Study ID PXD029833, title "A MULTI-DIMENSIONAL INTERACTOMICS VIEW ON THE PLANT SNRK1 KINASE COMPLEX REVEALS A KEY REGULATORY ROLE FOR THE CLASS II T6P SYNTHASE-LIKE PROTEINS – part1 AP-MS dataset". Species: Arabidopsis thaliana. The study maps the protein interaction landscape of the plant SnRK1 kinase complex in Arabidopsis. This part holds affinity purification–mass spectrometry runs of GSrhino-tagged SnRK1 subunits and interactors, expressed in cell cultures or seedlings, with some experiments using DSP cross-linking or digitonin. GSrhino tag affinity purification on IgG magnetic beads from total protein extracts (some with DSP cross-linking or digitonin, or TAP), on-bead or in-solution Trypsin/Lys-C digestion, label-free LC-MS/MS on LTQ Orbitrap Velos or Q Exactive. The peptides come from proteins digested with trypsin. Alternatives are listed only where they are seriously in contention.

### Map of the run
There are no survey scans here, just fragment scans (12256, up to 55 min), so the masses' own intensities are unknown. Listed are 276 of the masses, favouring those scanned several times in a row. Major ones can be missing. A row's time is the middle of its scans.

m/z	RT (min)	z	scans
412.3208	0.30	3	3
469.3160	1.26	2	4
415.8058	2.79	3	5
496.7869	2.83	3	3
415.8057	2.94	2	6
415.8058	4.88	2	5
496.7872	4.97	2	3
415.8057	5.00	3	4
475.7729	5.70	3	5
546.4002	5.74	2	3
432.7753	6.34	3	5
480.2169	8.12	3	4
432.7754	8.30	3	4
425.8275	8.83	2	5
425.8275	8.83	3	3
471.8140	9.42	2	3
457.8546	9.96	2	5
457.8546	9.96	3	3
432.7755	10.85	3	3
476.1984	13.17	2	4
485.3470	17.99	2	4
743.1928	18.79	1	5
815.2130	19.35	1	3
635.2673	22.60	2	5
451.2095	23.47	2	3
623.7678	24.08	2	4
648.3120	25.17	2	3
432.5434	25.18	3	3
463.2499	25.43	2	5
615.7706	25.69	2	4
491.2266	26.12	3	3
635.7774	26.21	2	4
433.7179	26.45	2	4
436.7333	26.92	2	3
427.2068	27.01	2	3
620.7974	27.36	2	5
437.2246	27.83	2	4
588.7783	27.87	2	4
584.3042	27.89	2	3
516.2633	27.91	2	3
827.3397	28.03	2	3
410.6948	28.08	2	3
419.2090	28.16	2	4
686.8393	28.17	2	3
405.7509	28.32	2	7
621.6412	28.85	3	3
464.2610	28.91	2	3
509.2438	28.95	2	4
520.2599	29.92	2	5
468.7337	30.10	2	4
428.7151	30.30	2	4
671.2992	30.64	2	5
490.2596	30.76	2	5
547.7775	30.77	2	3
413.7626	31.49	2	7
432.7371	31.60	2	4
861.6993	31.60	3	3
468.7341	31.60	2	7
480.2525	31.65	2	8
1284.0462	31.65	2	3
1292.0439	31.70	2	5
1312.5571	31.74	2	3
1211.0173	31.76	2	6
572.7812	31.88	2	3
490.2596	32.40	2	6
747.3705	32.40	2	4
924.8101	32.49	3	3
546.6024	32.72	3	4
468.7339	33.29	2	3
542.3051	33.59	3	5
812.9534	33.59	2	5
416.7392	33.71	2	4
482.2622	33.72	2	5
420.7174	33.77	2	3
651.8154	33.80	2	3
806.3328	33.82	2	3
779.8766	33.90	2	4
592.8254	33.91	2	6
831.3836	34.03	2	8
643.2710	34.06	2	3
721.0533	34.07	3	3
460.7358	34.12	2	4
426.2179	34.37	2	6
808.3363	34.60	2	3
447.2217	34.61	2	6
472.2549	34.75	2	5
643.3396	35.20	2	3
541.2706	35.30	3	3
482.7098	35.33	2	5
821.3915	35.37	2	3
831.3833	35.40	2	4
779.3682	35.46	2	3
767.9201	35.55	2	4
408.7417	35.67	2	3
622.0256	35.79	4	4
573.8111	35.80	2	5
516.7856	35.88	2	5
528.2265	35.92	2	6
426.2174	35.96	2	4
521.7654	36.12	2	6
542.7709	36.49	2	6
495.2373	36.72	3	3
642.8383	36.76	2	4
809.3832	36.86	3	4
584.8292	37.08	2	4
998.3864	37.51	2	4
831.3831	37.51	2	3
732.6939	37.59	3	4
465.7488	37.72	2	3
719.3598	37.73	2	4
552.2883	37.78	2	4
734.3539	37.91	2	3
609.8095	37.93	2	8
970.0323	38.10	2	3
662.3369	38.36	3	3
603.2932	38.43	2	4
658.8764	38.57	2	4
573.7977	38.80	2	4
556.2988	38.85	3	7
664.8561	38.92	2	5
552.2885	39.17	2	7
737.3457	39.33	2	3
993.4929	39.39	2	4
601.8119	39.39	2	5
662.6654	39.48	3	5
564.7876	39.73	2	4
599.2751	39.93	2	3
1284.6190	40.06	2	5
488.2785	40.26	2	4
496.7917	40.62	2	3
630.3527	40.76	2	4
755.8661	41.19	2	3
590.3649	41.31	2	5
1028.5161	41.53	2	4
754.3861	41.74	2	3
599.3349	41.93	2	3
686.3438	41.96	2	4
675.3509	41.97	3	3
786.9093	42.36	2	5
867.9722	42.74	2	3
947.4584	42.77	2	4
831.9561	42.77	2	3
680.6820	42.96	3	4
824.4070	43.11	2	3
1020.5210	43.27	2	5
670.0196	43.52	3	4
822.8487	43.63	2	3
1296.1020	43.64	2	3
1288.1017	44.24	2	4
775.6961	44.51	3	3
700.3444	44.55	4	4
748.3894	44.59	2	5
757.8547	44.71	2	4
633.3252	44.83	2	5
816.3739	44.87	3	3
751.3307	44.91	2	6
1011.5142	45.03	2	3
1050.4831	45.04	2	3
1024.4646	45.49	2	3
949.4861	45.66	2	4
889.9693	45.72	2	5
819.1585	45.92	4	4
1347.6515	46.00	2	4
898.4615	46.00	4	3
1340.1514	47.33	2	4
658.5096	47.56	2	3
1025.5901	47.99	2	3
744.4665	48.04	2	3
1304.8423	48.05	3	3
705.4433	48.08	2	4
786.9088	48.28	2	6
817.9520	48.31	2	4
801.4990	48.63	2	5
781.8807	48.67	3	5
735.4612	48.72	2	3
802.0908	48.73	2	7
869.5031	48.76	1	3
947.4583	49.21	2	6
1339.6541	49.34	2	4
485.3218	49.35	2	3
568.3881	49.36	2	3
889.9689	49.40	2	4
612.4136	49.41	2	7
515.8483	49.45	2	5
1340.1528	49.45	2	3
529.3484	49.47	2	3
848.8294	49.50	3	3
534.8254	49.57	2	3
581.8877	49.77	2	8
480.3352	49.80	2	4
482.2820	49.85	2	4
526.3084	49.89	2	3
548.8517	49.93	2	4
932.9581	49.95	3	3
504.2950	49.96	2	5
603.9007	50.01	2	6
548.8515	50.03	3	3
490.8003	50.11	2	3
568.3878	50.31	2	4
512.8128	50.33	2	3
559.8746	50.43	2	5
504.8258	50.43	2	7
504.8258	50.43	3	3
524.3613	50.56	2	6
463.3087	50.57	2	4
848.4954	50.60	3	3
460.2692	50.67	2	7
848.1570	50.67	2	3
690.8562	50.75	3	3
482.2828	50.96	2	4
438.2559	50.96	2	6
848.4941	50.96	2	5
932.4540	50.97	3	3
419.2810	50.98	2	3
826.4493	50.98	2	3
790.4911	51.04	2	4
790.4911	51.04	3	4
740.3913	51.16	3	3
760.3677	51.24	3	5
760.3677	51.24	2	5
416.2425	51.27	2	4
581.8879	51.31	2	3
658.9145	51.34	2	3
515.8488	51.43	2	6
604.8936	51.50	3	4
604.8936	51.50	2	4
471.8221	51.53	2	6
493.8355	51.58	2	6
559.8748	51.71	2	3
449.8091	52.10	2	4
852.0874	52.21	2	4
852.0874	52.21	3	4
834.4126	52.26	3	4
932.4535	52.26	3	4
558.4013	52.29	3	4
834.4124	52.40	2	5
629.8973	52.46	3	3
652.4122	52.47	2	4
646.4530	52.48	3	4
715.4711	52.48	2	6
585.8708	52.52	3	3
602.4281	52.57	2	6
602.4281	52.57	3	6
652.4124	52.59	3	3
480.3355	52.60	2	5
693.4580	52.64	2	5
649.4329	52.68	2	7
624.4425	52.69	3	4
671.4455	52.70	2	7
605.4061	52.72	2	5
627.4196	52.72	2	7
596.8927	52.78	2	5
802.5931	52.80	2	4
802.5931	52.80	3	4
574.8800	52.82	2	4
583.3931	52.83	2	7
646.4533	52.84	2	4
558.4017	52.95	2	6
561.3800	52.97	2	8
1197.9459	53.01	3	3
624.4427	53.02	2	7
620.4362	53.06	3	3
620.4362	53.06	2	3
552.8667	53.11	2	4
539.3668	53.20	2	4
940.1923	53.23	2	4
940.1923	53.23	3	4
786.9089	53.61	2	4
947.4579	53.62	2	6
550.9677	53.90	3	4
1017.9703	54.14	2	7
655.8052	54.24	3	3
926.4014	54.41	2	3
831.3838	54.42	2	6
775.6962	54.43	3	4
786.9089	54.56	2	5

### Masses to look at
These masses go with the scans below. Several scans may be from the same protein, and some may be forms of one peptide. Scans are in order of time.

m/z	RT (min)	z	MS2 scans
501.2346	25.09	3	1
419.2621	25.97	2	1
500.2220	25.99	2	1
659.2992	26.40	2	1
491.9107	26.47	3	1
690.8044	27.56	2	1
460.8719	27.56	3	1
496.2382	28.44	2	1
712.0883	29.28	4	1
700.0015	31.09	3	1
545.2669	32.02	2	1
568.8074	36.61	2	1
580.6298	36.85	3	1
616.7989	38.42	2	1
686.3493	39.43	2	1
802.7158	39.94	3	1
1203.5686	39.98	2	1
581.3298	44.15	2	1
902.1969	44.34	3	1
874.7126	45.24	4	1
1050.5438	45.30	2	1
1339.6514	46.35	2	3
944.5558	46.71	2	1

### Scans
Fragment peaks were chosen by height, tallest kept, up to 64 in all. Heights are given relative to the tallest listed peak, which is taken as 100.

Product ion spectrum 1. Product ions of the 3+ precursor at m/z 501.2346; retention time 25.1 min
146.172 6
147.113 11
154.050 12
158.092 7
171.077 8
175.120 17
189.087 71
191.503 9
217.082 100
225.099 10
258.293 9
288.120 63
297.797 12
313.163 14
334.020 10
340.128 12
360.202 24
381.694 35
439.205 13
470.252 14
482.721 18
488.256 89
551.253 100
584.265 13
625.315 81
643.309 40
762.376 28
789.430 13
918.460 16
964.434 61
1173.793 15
What each peak is: y1+ (175.120) | y3+ (360.202) | y4+ (488.256) | y5+ (625.315) | y5++ (313.163) | y6+ (762.376) | y6++ (381.694) | y7++ (439.205) | y8+ (964.434) | y8++ (482.721) | y9++ (551.253) | y11++ (643.309) | b2+ (217.082) | b3+ (288.120) | y1-NH3+ (158.092) | a2+ (189.087) | int. HS (225.099) | int. HSD (340.128)
Likeliest peptide: SEALHSDHHQQGR, probability 99%
Source protein: Dof zinc finger protein DOF2.5 (DOF2.5, Q9ZPY0)

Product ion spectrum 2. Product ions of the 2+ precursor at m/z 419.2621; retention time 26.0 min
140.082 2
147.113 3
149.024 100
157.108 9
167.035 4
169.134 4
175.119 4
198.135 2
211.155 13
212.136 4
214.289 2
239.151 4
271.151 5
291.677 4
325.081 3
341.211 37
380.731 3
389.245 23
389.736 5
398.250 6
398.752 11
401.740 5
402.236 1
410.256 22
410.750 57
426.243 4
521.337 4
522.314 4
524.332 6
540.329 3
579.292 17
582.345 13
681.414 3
What each peak is: y1+ (175.119) | y5+ (582.345) | y5++ (291.677) | y6+ (681.414) | y6++ (341.211) | b4+ (410.256) | y1-H2O+ (157.108) | b2-NH3+ (239.151) | precursor-NH3++ (410.750)
Likeliest peptide: RVPGRPR, probability 90%
Source protein: E3 ubiquitin ligase PQT3-like (At5g47430, B9DFV2) (or a close relative)

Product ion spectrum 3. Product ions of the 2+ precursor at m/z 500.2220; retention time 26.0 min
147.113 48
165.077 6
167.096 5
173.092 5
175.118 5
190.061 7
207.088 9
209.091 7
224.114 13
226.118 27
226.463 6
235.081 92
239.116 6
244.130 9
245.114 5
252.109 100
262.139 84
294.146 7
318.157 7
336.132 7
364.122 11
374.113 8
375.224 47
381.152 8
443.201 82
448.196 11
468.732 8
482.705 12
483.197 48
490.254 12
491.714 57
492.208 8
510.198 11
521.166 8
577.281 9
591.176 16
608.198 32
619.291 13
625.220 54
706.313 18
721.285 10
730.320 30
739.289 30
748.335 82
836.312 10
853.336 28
What each peak is: y1+ (147.113) | y2+ (262.139) | y3+ (375.224) | y4+ (490.254) | y5+ (619.291) | y6+ (748.335) | y7++ (443.201) | b2+ (252.109) | b3+ (381.152) | b4+ (510.198) | b5+ (625.220) | b7+ (853.336) | y2-H2O+ (244.130) | y2-NH3+ (245.114) | y6-H2O+ (730.320) | b2-NH3+ (235.081) | b3-NH3+ (364.122) | b5-NH3+ (608.198) | b6-NH3+ (721.285) | b7-NH3+ (836.312) | a2+ (224.114) | precursor-NH3++ (491.714)
Likeliest peptide: NHEEDIDK, probability 99%
Source protein: Transcriptional coactivator p15 (PC4) C-terminal domain-containing protein (At5g09240, A0A178UFH2)

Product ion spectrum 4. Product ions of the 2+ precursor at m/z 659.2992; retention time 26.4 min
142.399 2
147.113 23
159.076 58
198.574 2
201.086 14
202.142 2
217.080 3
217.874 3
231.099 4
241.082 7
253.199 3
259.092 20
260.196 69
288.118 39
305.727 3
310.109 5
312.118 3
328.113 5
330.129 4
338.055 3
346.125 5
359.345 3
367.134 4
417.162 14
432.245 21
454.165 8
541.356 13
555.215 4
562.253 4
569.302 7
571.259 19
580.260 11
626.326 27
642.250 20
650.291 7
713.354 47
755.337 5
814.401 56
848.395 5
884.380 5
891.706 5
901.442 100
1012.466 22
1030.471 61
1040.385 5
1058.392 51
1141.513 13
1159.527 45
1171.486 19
What each peak is: y1+ (147.113) | y2+ (260.196) | y4+ (432.245) | y5+ (569.302) | y6+ (626.326) | y7+ (713.354) | y8+ (814.401) | y9+ (901.442) | y10+ (1030.471) | y11+ (1159.527) | y11++ (580.260) | b2+ (159.076) | b3+ (288.118) | b4+ (417.162) | b11+ (1058.392) | b12+ (1171.486) | y10-H2O+ (1012.466) | y11-H2O+ (1141.513) | y11-H2O++ (571.259) | b11-H2O+ (1040.385) | precursor-H2O++ (650.291) | int. AE (201.086) | int. ES (217.080) | int. EE-CO (231.099) | int. EE-H2O (241.082) | int. EE (259.092) | int. AEE-H2O (312.118) | int. EES-H2O (328.113) | int. AEE (330.129) | int. EES (346.125) | int. GHGD (367.134)
Likeliest peptide: SAEESTSGHGDIK, probability 99%
Source protein: Polyadenylate-binding protein-interacting protein 4 (CID4, Q94AM9)

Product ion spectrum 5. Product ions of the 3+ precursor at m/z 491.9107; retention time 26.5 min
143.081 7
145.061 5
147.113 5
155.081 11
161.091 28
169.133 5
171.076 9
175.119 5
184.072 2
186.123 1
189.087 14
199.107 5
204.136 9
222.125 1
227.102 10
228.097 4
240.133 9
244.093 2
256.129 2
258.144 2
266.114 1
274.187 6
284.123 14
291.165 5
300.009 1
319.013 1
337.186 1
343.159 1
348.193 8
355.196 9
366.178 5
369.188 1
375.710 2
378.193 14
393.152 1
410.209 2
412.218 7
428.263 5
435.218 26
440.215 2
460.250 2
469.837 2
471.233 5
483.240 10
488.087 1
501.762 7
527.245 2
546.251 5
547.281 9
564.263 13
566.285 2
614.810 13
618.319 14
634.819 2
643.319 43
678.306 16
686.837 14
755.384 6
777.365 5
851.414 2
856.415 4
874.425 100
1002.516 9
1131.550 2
What each peak is: y1+ (147.113) | y2+ (204.136) | y3+ (291.165) | y4+ (348.193) | y5+ (435.218) | y6+ (564.263) | y7+ (678.306) | y8+ (777.365) | y9+ (874.425) | y10+ (1002.516) | y10++ (501.762) | y11+ (1131.550) | y11++ (566.285) | y12++ (614.810) | y12+++ (410.209) | y13++ (643.319) | y14++ (686.837) | b2+ (189.087) | b4+ (343.159) | y2-H2O+ (186.123) | y6-H2O+ (546.251) | y9-H2O+ (856.415) | b2-H2O+ (171.076) | b3-H2O+ (228.097) | a2+ (161.091) | int. SG (145.061) | int. GP (155.081) | int. PE-CO (199.107) | int. PE (227.102) | int. EK-H2O (240.133) | int. NE (244.093) | int. EK (258.144) | int. GPE-H2O (266.114) | int. GPE (284.123) | int. PEK-H2O (337.186) | int. PEK (355.196) | int. GPEK (412.218) | int. PVNE (440.215) | int. PVNES (527.245)
Likeliest peptide: TSGPEKPVNESGSGK, probability 99%
Source protein: 26S proteasome non-ATPase regulatory subunit 1 homolog A (RPN2A, O48844)

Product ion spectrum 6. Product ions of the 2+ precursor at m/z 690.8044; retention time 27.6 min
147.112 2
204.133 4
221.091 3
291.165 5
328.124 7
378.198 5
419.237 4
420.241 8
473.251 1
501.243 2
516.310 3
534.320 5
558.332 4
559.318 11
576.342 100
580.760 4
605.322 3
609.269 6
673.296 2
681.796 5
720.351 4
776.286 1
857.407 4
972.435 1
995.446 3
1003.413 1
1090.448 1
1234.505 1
What each peak is: y1+ (147.112) | y2+ (204.133) | y3+ (291.165) | y4+ (378.198) | y6+ (605.322) | y7+ (720.351) | y8+ (857.407) | y9+ (972.435) | y11++ (580.760) | y12++ (609.269) | b2+ (221.091) | b7+ (776.286) | b9+ (1003.413) | b10+ (1090.448) | b12+ (1234.505) | precursor-H2O++ (681.796)
Likeliest peptide: YGSTDHDNLSSGK, probability 99%
Source protein: Clathrin interactor EPSIN 1 (EPSIN1, Q8VY07)

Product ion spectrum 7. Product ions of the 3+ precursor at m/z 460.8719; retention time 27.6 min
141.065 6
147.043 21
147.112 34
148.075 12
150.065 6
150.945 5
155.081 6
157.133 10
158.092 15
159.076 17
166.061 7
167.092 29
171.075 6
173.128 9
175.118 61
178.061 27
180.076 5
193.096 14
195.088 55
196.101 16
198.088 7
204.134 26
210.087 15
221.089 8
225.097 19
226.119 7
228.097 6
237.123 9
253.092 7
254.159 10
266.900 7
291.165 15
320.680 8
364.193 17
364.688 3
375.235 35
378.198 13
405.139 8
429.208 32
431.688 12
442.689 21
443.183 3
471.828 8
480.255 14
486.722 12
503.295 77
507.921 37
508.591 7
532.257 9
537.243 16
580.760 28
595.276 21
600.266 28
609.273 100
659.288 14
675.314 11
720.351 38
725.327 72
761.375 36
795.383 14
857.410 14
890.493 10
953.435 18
The same neutral mass as scan 6, in a different charge state and at about the same time. Recurring here: scan 6's y1+, y2+, y3+, y4+, y7+, y8+, y11++ and y12++.
What each peak is: y1+ (147.112) | y2+ (204.134) | y3+ (291.165) | y4+ (378.198) | y7+ (720.351) | y8+ (857.410) | y8++ (429.208) | y9++ (486.722) | y10++ (537.243) | y11++ (580.760) | y12++ (609.273) | b2+ (221.089) | y12-H2O++ (600.266) | a2+ (193.096)
Likeliest peptide: YGSTDHDNLSSGK, probability 99%
Source protein: Clathrin interactor EPSIN 1 (EPSIN1, Q8VY07)

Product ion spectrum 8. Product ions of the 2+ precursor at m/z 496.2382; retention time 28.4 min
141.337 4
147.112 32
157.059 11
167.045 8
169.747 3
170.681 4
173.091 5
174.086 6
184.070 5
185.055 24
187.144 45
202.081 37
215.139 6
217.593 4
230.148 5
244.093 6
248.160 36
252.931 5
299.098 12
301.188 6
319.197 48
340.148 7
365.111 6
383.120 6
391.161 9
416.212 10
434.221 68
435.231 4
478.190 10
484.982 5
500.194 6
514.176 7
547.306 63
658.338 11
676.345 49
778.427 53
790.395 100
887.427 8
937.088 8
What each peak is: y1+ (147.112) | y2+ (248.160) | y3+ (319.197) | y4+ (434.221) | y5+ (547.306) | y6+ (676.345) | y7+ (790.395) | b2+ (202.081) | y2-H2O+ (230.148) | y3-H2O+ (301.188) | y4-H2O+ (416.212) | y6-H2O+ (658.338) | b2-H2O+ (184.070) | b2-NH3+ (185.055) | b3-NH3+ (299.098) | a2+ (174.086) | int. AT (173.091) | int. NE (244.093)
Likeliest peptide: SNNELDATK, probability 99%
Source protein: Bifunctional dTDP-4-dehydrorhamnose 3,5-epimerase/dTDP-4-dehydrorhamnose reductase (NRS/ER, Q9LQ04)

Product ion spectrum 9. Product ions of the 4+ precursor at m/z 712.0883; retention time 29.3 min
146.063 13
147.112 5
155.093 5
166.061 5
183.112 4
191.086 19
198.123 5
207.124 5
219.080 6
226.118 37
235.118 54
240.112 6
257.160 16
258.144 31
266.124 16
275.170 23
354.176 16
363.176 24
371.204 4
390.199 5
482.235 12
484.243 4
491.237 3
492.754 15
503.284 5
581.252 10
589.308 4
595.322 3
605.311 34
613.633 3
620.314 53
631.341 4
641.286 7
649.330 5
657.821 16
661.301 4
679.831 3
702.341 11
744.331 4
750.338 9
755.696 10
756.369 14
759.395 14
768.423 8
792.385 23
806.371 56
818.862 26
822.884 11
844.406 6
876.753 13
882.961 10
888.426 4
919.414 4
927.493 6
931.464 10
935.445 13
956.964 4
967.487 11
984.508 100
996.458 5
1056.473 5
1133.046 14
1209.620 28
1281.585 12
What each peak is: y1+ (147.112) | y2+ (275.170) | y3+ (390.199) | y4+ (503.284) | y5+ (631.341) | y6+ (759.395) | y8+ (984.508) | y8++ (492.754) | y10+ (1209.620) | y10++ (605.311) | y18++ (1133.046) | y18+++ (755.696) | b2+ (219.080) | b5+ (581.252) | b7+ (806.371) | b12++ (750.338) | b13++ (818.862) | y2-H2O+ (257.160) | y2-NH3+ (258.144) | y6-H2O++ (371.204) | y8-NH3+ (967.487) | y8-NH3++ (484.243) | a2+ (191.086) | int. QP-CO (198.123) | int. PH-CO (207.124) | int. QP (226.118) | int. PH (235.118) | int. HQ (266.124) | int. QPQ (354.176) | int. PHQ (363.176) | int. QPQQ (482.235) | int. HQPQ (491.237) | int. PQQQI (595.322)
Likeliest peptide: MSPHQPQQHQYHHPQPQQQIDQK, probability 99%
Source protein: AT-hook motif nuclear-localized protein 13 (AHL13, Q940I0)

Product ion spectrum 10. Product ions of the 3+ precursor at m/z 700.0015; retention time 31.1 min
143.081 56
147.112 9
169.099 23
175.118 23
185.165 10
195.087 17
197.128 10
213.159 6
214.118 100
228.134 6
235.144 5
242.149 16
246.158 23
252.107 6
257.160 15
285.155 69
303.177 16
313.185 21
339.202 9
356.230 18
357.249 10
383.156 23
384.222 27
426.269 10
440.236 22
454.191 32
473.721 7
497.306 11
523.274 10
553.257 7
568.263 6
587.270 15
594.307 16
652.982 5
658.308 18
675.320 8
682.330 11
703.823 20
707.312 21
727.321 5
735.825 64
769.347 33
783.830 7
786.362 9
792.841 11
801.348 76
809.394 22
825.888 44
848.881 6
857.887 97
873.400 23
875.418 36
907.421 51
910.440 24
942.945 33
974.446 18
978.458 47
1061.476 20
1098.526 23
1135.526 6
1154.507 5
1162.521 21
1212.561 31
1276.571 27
What each peak is: y1+ (175.118) | y2+ (303.177) | y3+ (440.236) | y4+ (587.270) | y5+ (658.308) | y6+ (786.362) | y7+ (873.400) | y8+ (974.446) | y9+ (1061.476) | y10+ (1162.521) | y11+ (1276.571) | y12++ (707.312) | y13++ (735.825) | y14++ (801.348) | y15++ (857.887) | y16++ (907.421) | y17++ (942.945) | y18++ (978.458) | b2+ (143.081) | b3+ (214.118) | b4+ (285.155) | b5+ (384.222) | b6+ (497.306) | y4-CH4SO+ (523.274) | y5-CH4SO+ (594.307) | y7-CH4SO+ (809.394) | y10-CH4SO+ (1098.526) | y11-CH4SO+ (1212.561) | y12-CH4SO++ (675.320) | y13-CH4SO++ (703.823) | y13-NH3++ (727.321) | y14-CH4SO++ (769.347) | y14-NH3++ (792.841) | y15-CH4SO++ (825.888) | y15-H2O++ (848.881) | y16-CH4SO++ (875.418) | a4+ (257.160) | a5+ (356.230) | int. VL-CO (185.165) | int. GH (195.087) | int. VL (213.159) | int. AAV (242.149) | int. HN (252.107) | int. AAAV (313.185)
Likeliest peptide: AAAAVLMGHNTSTSQAM[+15.9949]HQR, probability 99%
Source protein: AT-hook motif nuclear-localized protein 13 (AHL13, Q940I0)

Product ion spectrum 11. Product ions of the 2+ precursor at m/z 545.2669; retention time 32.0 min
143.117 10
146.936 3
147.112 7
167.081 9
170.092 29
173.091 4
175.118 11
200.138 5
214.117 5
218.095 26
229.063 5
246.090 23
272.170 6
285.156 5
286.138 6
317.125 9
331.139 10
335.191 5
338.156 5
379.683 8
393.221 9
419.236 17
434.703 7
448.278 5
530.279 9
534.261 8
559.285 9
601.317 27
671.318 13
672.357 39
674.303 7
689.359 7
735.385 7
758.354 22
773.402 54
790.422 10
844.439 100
What each peak is: y1+ (175.118) | y3+ (393.221) | y4+ (530.279) | y5+ (601.317) | y6+ (672.357) | y7+ (773.402) | y8+ (844.439) | b2+ (246.090) | b3+ (317.125) | b2-NH3+ (229.063) | a2+ (218.095) | int. AT (173.091)
Likeliest peptide: NMATAAHFAR, probability 99%
Source protein: Coatomer subunit alpha-2 (At2g21390, Q9SJT9)
Apparently also in the isolation window: FGQSHDFPR (2+, m/z 545.76): y2+ (272.170) | y3+ (419.236) | y4+ (534.261) | y5+ (671.318) | y6+ (758.354)

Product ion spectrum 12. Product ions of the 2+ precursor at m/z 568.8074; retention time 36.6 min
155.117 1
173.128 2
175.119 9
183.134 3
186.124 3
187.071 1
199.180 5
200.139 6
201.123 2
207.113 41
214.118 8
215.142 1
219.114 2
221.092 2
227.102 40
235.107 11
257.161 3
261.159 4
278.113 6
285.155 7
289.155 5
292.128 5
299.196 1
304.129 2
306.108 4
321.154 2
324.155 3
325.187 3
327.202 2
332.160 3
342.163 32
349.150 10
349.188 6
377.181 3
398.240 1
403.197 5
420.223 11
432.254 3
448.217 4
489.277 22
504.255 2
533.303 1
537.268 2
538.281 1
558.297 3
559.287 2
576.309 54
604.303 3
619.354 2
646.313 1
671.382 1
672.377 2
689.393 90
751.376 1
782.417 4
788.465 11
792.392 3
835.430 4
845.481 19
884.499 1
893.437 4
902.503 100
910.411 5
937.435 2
What each peak is: y1+ (175.119) | y4+ (432.254) | y5+ (489.277) | y6+ (576.309) | y7+ (689.393) | y8+ (788.465) | y9+ (845.481) | y10+ (902.503) | b2+ (235.107) | b3+ (292.128) | b4+ (349.150) | b5+ (448.217) | b9+ (792.392) | y2-NH3+ (257.161) | y6-H2O+ (558.297) | y6-NH3+ (559.287) | y7-H2O+ (671.382) | y10-H2O+ (884.499) | a2+ (207.113) | a4+ (321.154) | a5+ (420.223) | int. LS-CO (173.128) | int. LS (201.123) | int. GGV (214.118) | int. YG (221.092) | int. YGG (278.113) | int. GGVL (327.202) | int. YGGV (377.181)
Likeliest peptide: AYGGVLSGSAVR, probability 99%
Source protein: Large ribosomal subunit protein eL34z (RPL34A, Q42351) (or a close relative)

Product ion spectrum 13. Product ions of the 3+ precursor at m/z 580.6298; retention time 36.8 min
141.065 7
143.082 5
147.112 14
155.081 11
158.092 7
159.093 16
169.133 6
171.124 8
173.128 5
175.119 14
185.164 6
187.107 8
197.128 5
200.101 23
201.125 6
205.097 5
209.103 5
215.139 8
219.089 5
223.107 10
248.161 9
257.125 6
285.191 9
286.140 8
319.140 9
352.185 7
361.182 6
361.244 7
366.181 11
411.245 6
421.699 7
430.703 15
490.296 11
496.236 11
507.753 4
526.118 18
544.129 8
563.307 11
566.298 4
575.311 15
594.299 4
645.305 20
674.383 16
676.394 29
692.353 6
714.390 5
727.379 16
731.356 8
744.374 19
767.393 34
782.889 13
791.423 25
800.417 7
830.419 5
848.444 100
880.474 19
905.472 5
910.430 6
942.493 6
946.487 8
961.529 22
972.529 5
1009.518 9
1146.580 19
What each peak is: y1+ (147.112) | y2+ (248.161) | y3+ (361.244) | y5+ (563.307) | y7+ (767.393) | y8+ (880.474) | y9+ (1009.518) | y10+ (1146.580) | y13++ (727.379) | b6+ (594.299) | b7+ (731.356) | b7++ (366.181) | b8++ (430.703) | y6-H2O+ (692.353) | y14-NH3++ (782.889) | b2-H2O+ (141.065) | b8-H2O++ (421.699)
Likeliest peptide: GTQAHVHELGFSDLTK, probability 99%
Source protein: Protein transport protein SEC23 B (SEC23B, Q8H0S3)

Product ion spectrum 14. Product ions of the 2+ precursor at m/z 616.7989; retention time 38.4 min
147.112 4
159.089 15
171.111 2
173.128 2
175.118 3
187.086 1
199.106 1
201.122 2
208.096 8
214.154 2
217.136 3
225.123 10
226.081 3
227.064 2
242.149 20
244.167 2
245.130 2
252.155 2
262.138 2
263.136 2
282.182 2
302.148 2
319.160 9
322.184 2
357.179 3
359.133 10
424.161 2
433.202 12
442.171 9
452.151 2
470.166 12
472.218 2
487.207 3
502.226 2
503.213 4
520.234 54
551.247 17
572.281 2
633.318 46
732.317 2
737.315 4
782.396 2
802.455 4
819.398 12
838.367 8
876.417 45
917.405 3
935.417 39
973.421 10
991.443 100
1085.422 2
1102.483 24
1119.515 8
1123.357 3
What each peak is: y1+ (147.112) | y2+ (262.138) | y3+ (319.160) | y4+ (433.202) | y5+ (520.234) | y6+ (633.318) | y7+ (819.398) | y8+ (876.417) | y9+ (991.443) | b2+ (242.149) | b3+ (357.179) | y5-H2O+ (502.226) | y5-NH3+ (503.213) | y10-NH3+ (1102.483) | y10-H2O++ (551.247) | b2-NH3+ (225.123) | a2+ (214.154) | int. LS-CO (173.128) | int. LS (201.122) | int. DGW (359.133) | int. DGWL (472.218) | imm(W) (159.089)
Likeliest peptide: LQDGWLSNGDK, probability 99%
Source protein: Peptidyl-prolyl cis-trans isomerase (At1g26550, A0A178WE75)

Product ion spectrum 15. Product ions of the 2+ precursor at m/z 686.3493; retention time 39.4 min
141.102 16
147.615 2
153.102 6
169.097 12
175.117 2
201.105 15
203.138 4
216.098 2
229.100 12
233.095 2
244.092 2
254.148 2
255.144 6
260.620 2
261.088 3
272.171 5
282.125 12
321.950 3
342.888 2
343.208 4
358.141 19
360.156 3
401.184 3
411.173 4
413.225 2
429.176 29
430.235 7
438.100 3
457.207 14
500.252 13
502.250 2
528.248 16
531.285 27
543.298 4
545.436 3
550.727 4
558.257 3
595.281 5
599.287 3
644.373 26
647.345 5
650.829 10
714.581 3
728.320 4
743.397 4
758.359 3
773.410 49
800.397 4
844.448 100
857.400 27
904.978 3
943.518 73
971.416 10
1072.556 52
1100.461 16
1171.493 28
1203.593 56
What each peak is: y1+ (175.117) | y2+ (272.171) | y3+ (343.208) | y4+ (430.235) | y5+ (531.285) | y6+ (644.373) | y7+ (773.410) | y8+ (844.448) | y9+ (943.518) | y10+ (1072.556) | y11+ (1203.593) | y12++ (650.829) | b2+ (169.097) | b4+ (429.176) | b5+ (528.248) | b6+ (599.287) | b7+ (728.320) | y2-NH3+ (255.144) | b3-H2O+ (282.125) | b4-H2O+ (411.173) | a2+ (141.102) | a4+ (401.184) | a5+ (500.252) | int. PM-CO (201.105) | int. PM (229.100) | int. ME-CO (233.095) | int. ME (261.088) | int. PME (358.141) | int. MEV (360.156) | int. PMEV (457.207)
Likeliest peptide: APMEVAEITSAPR, probability 99%
Source protein: E3 ubiquitin ligase PQT3-like (At5g47430, B9DFV2)

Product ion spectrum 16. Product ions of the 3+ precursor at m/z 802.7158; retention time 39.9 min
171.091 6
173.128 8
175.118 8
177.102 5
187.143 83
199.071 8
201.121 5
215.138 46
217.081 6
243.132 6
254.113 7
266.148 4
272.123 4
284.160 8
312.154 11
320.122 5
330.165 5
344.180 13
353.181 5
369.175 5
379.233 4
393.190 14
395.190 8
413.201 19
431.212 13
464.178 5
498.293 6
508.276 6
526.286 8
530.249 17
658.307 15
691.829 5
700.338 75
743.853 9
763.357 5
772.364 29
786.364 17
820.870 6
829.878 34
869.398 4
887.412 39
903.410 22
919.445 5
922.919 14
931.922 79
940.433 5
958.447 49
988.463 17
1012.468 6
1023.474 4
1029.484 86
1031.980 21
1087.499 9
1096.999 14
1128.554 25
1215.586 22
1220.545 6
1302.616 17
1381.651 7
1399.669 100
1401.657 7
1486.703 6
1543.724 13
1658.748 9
What each peak is: y1+ (175.118) | y3+ (393.190) | y4+ (530.249) | y5+ (658.307) | y6+ (786.364) | y7+ (887.412) | y8+ (958.447) | y9+ (1029.484) | y10+ (1128.554) | y11+ (1215.586) | y12+ (1302.616) | y13+ (1399.669) | y13++ (700.338) | y14+ (1486.703) | y14++ (743.853) | y15+ (1543.724) | y15++ (772.364) | y16+ (1658.748) | y16++ (829.878) | y17++ (903.410) | y18++ (931.922) | y19++ (988.463) | y20++ (1031.980) | b2+ (215.138) | b3+ (344.180) | b4+ (431.212) | y7-H2O+ (869.398) | y8-H2O+ (940.433) | y9-NH3+ (1012.468) | y13-H2O+ (1381.651) | y13-NH3++ (691.829) | y15-H2O++ (763.357) | y16-H2O++ (820.870) | y18-H2O++ (922.919) | y20-NH3++ (1023.474) | y21-H2O++ (1087.499) | b4-H2O+ (413.201) | b5-H2O+ (526.286) | a2+ (187.143) | int. SL-CO (173.128) | int. ES-H2O (199.071) | int. SL (201.121) | int. ES (217.081) | int. LE (243.132) | int. SPS-H2O (254.113) | int. SPS (272.123) | int. LES-H2O (312.154) | int. GFD (320.122) | int. LES (330.165)
Likeliest peptide: TLESLGFDGSPSSVAATQQHSMR, probability 99%
Source protein: AT-hook motif nuclear-localized protein 13 (AHL13, Q940I0)

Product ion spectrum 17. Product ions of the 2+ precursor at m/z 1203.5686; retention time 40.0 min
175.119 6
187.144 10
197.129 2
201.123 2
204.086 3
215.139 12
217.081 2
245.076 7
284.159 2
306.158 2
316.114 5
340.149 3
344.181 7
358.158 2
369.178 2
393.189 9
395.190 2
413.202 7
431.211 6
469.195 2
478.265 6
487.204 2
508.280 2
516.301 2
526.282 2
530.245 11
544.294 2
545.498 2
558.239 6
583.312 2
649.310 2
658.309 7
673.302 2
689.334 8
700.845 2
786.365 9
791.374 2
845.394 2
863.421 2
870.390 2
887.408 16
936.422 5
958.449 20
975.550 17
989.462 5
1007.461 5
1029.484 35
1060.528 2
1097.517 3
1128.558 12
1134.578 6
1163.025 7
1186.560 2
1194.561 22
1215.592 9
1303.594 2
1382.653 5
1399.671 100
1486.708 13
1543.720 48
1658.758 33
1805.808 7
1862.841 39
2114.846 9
Same neutral mass as scan 16, in a different charge state and at about the same time. The peaks in common include that scan's y8+, y9+, y10+, y11+, y13+, y14+, y15+ and y16+.
What each peak is: y1+ (175.119) | y2+ (306.158) | y3+ (393.189) | y4+ (530.245) | y5+ (658.309) | y6+ (786.365) | y7+ (887.408) | y8+ (958.449) | y9+ (1029.484) | y10+ (1128.558) | y11+ (1215.592) | y13+ (1399.671) | y14+ (1486.708) | y15+ (1543.720) | y16+ (1658.758) | y17+ (1805.808) | y18+ (1862.841) | b2+ (215.139) | b3+ (344.181) | b4+ (431.211) | b5+ (544.294) | b8+ (863.421) | b10+ (1007.461) | y7-NH3+ (870.390) | y13-NH3+ (1382.653) | b2-H2O+ (197.129) | b4-H2O+ (413.202) | b5-H2O+ (526.282) | b6-H2O+ (583.312) | b8-H2O+ (845.394) | b10-H2O+ (989.462) | a2+ (187.144) | a5+ (516.301) | precursor-H2O++ (1194.561) | int. SL (201.123) | int. ES (217.081)
Likeliest peptide: TLESLGFDGSPSSVAATQQHSMR, probability 99%
Source protein: AT-hook motif nuclear-localized protein 13 (AHL13, Q940I0)

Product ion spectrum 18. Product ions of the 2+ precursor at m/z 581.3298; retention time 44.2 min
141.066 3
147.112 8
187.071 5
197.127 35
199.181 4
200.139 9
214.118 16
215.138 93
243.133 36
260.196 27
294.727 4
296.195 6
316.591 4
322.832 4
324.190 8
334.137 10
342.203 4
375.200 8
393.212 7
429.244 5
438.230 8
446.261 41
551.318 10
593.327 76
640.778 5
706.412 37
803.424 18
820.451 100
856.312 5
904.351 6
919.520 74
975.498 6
What each peak is: y1+ (147.112) | y2+ (260.196) | y4+ (446.261) | y5+ (593.327) | y6+ (706.412) | y7+ (820.451) | y8+ (919.520) | b2+ (243.133) | b3+ (342.203) | y7-NH3+ (803.424) | b3-H2O+ (324.190) | b4-H2O+ (438.230) | b5-H2O+ (551.318) | a2+ (215.138) | int. GE (187.071) | int. VN (214.118) | int. FGE (334.137) | int. NLF (375.200)
Likeliest peptide: ELVNLFGELK, probability 99%
Source protein: Small ribosomal subunit protein mS78 (rPPR3a) (At1g55890, Q9LG23)

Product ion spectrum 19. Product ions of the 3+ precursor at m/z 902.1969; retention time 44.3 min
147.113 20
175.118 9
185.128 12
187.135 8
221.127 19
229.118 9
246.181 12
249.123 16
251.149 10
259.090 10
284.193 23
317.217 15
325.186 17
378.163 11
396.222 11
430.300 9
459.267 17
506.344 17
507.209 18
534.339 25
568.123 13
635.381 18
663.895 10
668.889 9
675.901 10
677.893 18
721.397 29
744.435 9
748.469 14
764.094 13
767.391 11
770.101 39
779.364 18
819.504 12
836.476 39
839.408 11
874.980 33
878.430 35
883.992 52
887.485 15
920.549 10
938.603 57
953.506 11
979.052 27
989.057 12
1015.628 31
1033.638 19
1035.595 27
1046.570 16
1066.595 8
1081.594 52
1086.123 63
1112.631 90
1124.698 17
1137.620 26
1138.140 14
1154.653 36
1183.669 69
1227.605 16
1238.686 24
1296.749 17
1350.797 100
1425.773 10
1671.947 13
What each peak is: y1+ (147.113) | y2+ (246.181) | y3+ (317.217) | y4+ (430.300) | y9+ (938.603) | y11+ (1124.698) | y13+ (1350.797) | y13++ (675.901) | y14++ (744.435) | y16+ (1671.947) | y16++ (836.476) | y19++ (979.052) | y20++ (1035.595) | y21++ (1086.123) | y22++ (1154.653) | b3+ (284.193) | b5+ (534.339) | b6+ (635.381) | b7+ (748.469) | b8+ (819.504) | b9+ (920.549) | b10+ (1033.638) | b13++ (677.893) | b17++ (883.992) | b19++ (989.057) | b21++ (1081.594) | b22++ (1138.140) | b10-H2O+ (1015.628) | b13-H2O++ (668.889) | b17-H2O++ (874.980) | a5+ (506.344) | int. LA (185.128) | int. LH (251.149) | int. PINA (396.222)
Likeliest peptide: IGLLHTLATLPSHPESVPINALLAVK, probability 99%
Source protein: Biotin synthase, mitochondrial (BIO2, P54967)
Apparently also in the isolation window: GLGPELTAIVEQLHATR (2+, m/z 903.00): y1+ (175.118) | b4+ (325.186) | y8+ (953.506) | y9+ (1066.595) | y11+ (1238.686)

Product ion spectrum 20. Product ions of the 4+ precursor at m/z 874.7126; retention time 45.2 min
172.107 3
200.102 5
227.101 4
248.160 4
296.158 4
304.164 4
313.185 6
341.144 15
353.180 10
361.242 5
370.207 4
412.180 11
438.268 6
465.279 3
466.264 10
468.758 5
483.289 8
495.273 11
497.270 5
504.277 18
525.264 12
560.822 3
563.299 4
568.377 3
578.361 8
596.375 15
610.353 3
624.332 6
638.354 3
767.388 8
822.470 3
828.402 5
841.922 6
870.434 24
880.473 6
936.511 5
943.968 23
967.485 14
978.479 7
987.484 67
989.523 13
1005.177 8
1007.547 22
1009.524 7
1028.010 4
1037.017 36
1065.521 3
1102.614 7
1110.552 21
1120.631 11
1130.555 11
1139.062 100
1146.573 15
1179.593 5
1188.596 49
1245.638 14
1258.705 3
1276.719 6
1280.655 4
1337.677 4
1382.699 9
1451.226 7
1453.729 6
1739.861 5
Against scan 13, the neutral mass is about 1755.95 Da heavier. The peaks in common include that scan's y2+, y3+, y5+, y7+, y8+ and y10+.
What each peak is: y2+ (248.160) | y3+ (361.242) | y5+ (563.299) | y7+ (767.388) | y8+ (880.473) | y10+ (1146.573) | y11+ (1245.638) | y12+ (1382.699) | y13+ (1453.729) | y15++ (841.922) | y16+ (1739.861) | y16++ (870.434) | y17++ (943.968) | y18++ (987.484) | y19++ (1037.017) | y20++ (1110.552) | y21++ (1139.062) | y22++ (1188.596) | y24++ (1280.655) | y25++ (1337.677) | y27+++ (967.485) | y28+++ (1005.177) | b2+ (200.102) | b3+ (313.185) | b4+ (370.207) | b5+ (483.289) | b6+ (596.375) | b8+ (822.470) | b9+ (936.511) | b10+ (1007.547) | b11+ (1120.631) | b13+ (1276.719) | y18-H2O++ (978.479) | y19-H2O++ (1028.010) | y21-NH3++ (1130.555) | y22-H2O++ (1179.593) | b3-NH3+ (296.158) | b4-NH3+ (353.180) | b5-H2O+ (465.279) | b5-NH3+ (466.264) | b6-H2O+ (578.361) | b11-H2O+ (1102.614) | b13-H2O+ (1258.705) | a2+ (172.107) | a6+ (568.377) | int. PE (227.101) | int. VGF (304.164) | int. PEN (341.144) | int. PENA (412.180) | int. PENAL (525.264) | int. PENALV (624.332)
Likeliest peptide: QAIGLLPENALVGFVSFGTQAHVHELGFSDLTK, probability 99%
Source protein: Protein transport protein SEC23 B (SEC23B, Q8H0S3)

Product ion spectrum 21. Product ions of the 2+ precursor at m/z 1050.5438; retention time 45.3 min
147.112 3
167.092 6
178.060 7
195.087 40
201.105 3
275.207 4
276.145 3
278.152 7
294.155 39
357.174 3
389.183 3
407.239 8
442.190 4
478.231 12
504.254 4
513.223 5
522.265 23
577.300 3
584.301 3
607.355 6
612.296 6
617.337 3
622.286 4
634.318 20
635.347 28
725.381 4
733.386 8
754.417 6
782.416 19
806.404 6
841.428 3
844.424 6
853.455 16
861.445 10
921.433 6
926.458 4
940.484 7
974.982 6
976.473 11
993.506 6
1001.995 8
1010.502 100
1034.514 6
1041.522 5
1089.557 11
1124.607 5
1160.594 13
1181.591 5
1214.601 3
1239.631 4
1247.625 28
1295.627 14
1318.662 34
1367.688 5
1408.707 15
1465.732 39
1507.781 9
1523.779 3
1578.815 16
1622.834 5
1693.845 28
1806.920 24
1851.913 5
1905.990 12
What each peak is: y1+ (147.112) | y2+ (278.152) | y4+ (478.231) | y5+ (577.300) | y6+ (634.318) | y7+ (733.386) | y8+ (861.445) | y9+ (976.473) | y10+ (1089.557) | y11+ (1160.594) | y12+ (1247.625) | y13+ (1318.662) | y14+ (1465.732) | y15+ (1578.815) | y16+ (1693.845) | y17+ (1806.920) | y18+ (1905.990) | b2+ (195.087) | b3+ (294.155) | b4+ (407.239) | b5+ (522.265) | b6+ (635.347) | b7+ (782.416) | b8+ (853.455) | b9+ (940.484) | b11+ (1124.607) | b12+ (1239.631) | b13+ (1367.688) | b15+ (1523.779) | b16+ (1622.834) | y3-H2O+ (389.183) | y8-NH3+ (844.424) | b3-H2O+ (276.145) | b5-H2O+ (504.254) | b6-H2O+ (617.337) | b10-H2O+ (993.506) | a2+ (167.092) | a6+ (607.355) | a7+ (754.417) | int. LDQ (357.174)
Likeliest peptide: GHVLDLFASALDQVGVAEMK, probability 99%
Source protein: Protein transport protein SEC23 B (SEC23B, Q8H0S3) (or a close relative)

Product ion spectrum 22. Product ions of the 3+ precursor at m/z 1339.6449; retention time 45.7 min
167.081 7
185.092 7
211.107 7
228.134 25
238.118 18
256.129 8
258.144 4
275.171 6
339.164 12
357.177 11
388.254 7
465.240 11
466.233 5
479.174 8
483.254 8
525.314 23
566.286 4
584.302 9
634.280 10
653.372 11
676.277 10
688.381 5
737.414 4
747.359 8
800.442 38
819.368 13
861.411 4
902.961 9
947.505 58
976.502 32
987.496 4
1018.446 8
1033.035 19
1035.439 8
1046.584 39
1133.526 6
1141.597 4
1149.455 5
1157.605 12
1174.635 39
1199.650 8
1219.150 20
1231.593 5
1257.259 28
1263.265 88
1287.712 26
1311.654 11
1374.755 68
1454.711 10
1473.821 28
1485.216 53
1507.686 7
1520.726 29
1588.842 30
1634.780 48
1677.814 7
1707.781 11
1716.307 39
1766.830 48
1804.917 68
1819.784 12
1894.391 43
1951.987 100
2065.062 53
What each peak is: y2+ (275.171) | y3+ (388.254) | y4+ (525.314) | y5+ (653.372) | y6+ (800.442) | y7+ (947.505) | y8+ (1046.584) | y9+ (1174.635) | y10+ (1287.712) | y11+ (1374.755) | y12+ (1473.821) | y12++ (737.414) | y13+ (1588.842) | y15+ (1804.917) | y15++ (902.961) | y16+ (1951.987) | y16++ (976.502) | y17+ (2065.062) | y17++ (1033.035) | y23++ (1311.654) | y26++ (1485.216) | y27++ (1520.726) | y29++ (1634.780) | y30++ (1716.307) | y31++ (1766.830) | y34++ (1894.391) | y34+++ (1263.265) | b2+ (228.134) | b5+ (483.254) | b6+ (584.302) | b7+ (747.359) | b8+ (861.411) | b11+ (1133.526) | y2-NH3+ (258.144) | y9-NH3+ (1157.605) | y30-NH3++ (1707.781) | b2-NH3+ (211.107) | b5-H2O+ (465.240) | b5-NH3+ (466.233) | b6-H2O+ (566.286) | int. PS-H2O (167.081) | int. PS (185.092) | int. PSA-H2O (238.118) | int. PSA (256.129) | int. PSAT (357.177) | int. FTDD (479.174) | int. PSATYN (634.280)
Likeliest peptide: LNPSATYNNASEMNAGSDIIFTDDVSLQVFFQHLQK picked at isotope +2, probability 99%
Source protein: Protein transport protein SEC23 B (SEC23B, Q8H0S3)

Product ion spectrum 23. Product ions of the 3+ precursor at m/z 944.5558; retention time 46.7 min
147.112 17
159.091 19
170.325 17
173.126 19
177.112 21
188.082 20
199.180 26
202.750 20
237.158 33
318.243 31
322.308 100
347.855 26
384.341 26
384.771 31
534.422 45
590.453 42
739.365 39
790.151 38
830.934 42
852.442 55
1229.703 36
What each peak is: -
Likeliest peptide: no confident match

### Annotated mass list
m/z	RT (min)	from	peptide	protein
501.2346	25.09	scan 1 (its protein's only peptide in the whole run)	SEALHSDHHQQGR	DOF2.5 (rests on one peptide)
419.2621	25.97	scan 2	RVPGRPR	At5g47430 (or a close relative)
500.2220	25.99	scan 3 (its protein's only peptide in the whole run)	NHEEDIDK	Transcriptional coactivator p15 (PC4) C-terminal domain-containing protein (A0A178UFH2) (rests on one peptide)
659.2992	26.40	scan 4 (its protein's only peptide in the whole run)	SAEESTSGHGDIK	CID4 (rests on one peptide)
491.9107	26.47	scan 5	TSGPEKPVNESGSGK	RPN2A
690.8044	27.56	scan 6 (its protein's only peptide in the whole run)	YGSTDHDNLSSGK	EPSIN1 (rests on one peptide)
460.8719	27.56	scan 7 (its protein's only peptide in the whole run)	YGSTDHDNLSSGK	EPSIN1 (rests on one peptide)
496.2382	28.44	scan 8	SNNELDATK	NRS/ER
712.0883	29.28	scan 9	MSPHQPQQHQYHHPQPQQQIDQK	AHL13
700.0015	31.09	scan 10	AAAAVLMGHNTSTSQAM[+15.9949]HQR	AHL13
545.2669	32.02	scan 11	NMATAAHFAR	At2g21390
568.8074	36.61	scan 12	AYGGVLSGSAVR	RPL34A (or a close relative)
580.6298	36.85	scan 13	GTQAHVHELGFSDLTK	SEC23B
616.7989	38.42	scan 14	LQDGWLSNGDK	Peptidyl-prolyl cis-trans isomerase (A0A178WE75)
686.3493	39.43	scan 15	APMEVAEITSAPR	At5g47430
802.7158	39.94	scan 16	TLESLGFDGSPSSVAATQQHSMR	AHL13
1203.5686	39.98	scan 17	TLESLGFDGSPSSVAATQQHSMR	AHL13
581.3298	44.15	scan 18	ELVNLFGELK	At1g55890
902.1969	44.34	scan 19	IGLLHTLATLPSHPESVPINALLAVK	BIO2
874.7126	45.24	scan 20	QAIGLLPENALVGFVSFGTQAHVHELGFSDLTK	SEC23B
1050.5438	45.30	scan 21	GHVLDLFASALDQVGVAEMK	SEC23B (or a close relative)
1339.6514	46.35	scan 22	LNPSATYNNASEMNAGSDIIFTDDVSLQVFFQHLQK picked at isotope +2	SEC23B
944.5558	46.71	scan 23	unassigned	-

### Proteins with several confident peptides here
- Scans 2 and 15: 2 peptides of E3 ubiquitin ligase PQT3-like (At5g47430, B9DFV2). These scans cover residues 74-80 and 414-426 of its 892 residues. 1 of the peptides could also come from a close relative.
- Scans 9, 10, 16 and 17: 3 peptides of AT-hook motif nuclear-localized protein 13 (AHL13, Q940I0). These scans cover residues 51-70 and 77-122 of its 439 residues.
- Scans 13, 20, 21 and 22: 4 peptides of Protein transport protein SEC23 B (SEC23B, Q8H0S3). These scans cover residues 166-198, 362-381 and 743-778 of its 783 residues. 1 of the peptides could also come from a close relative.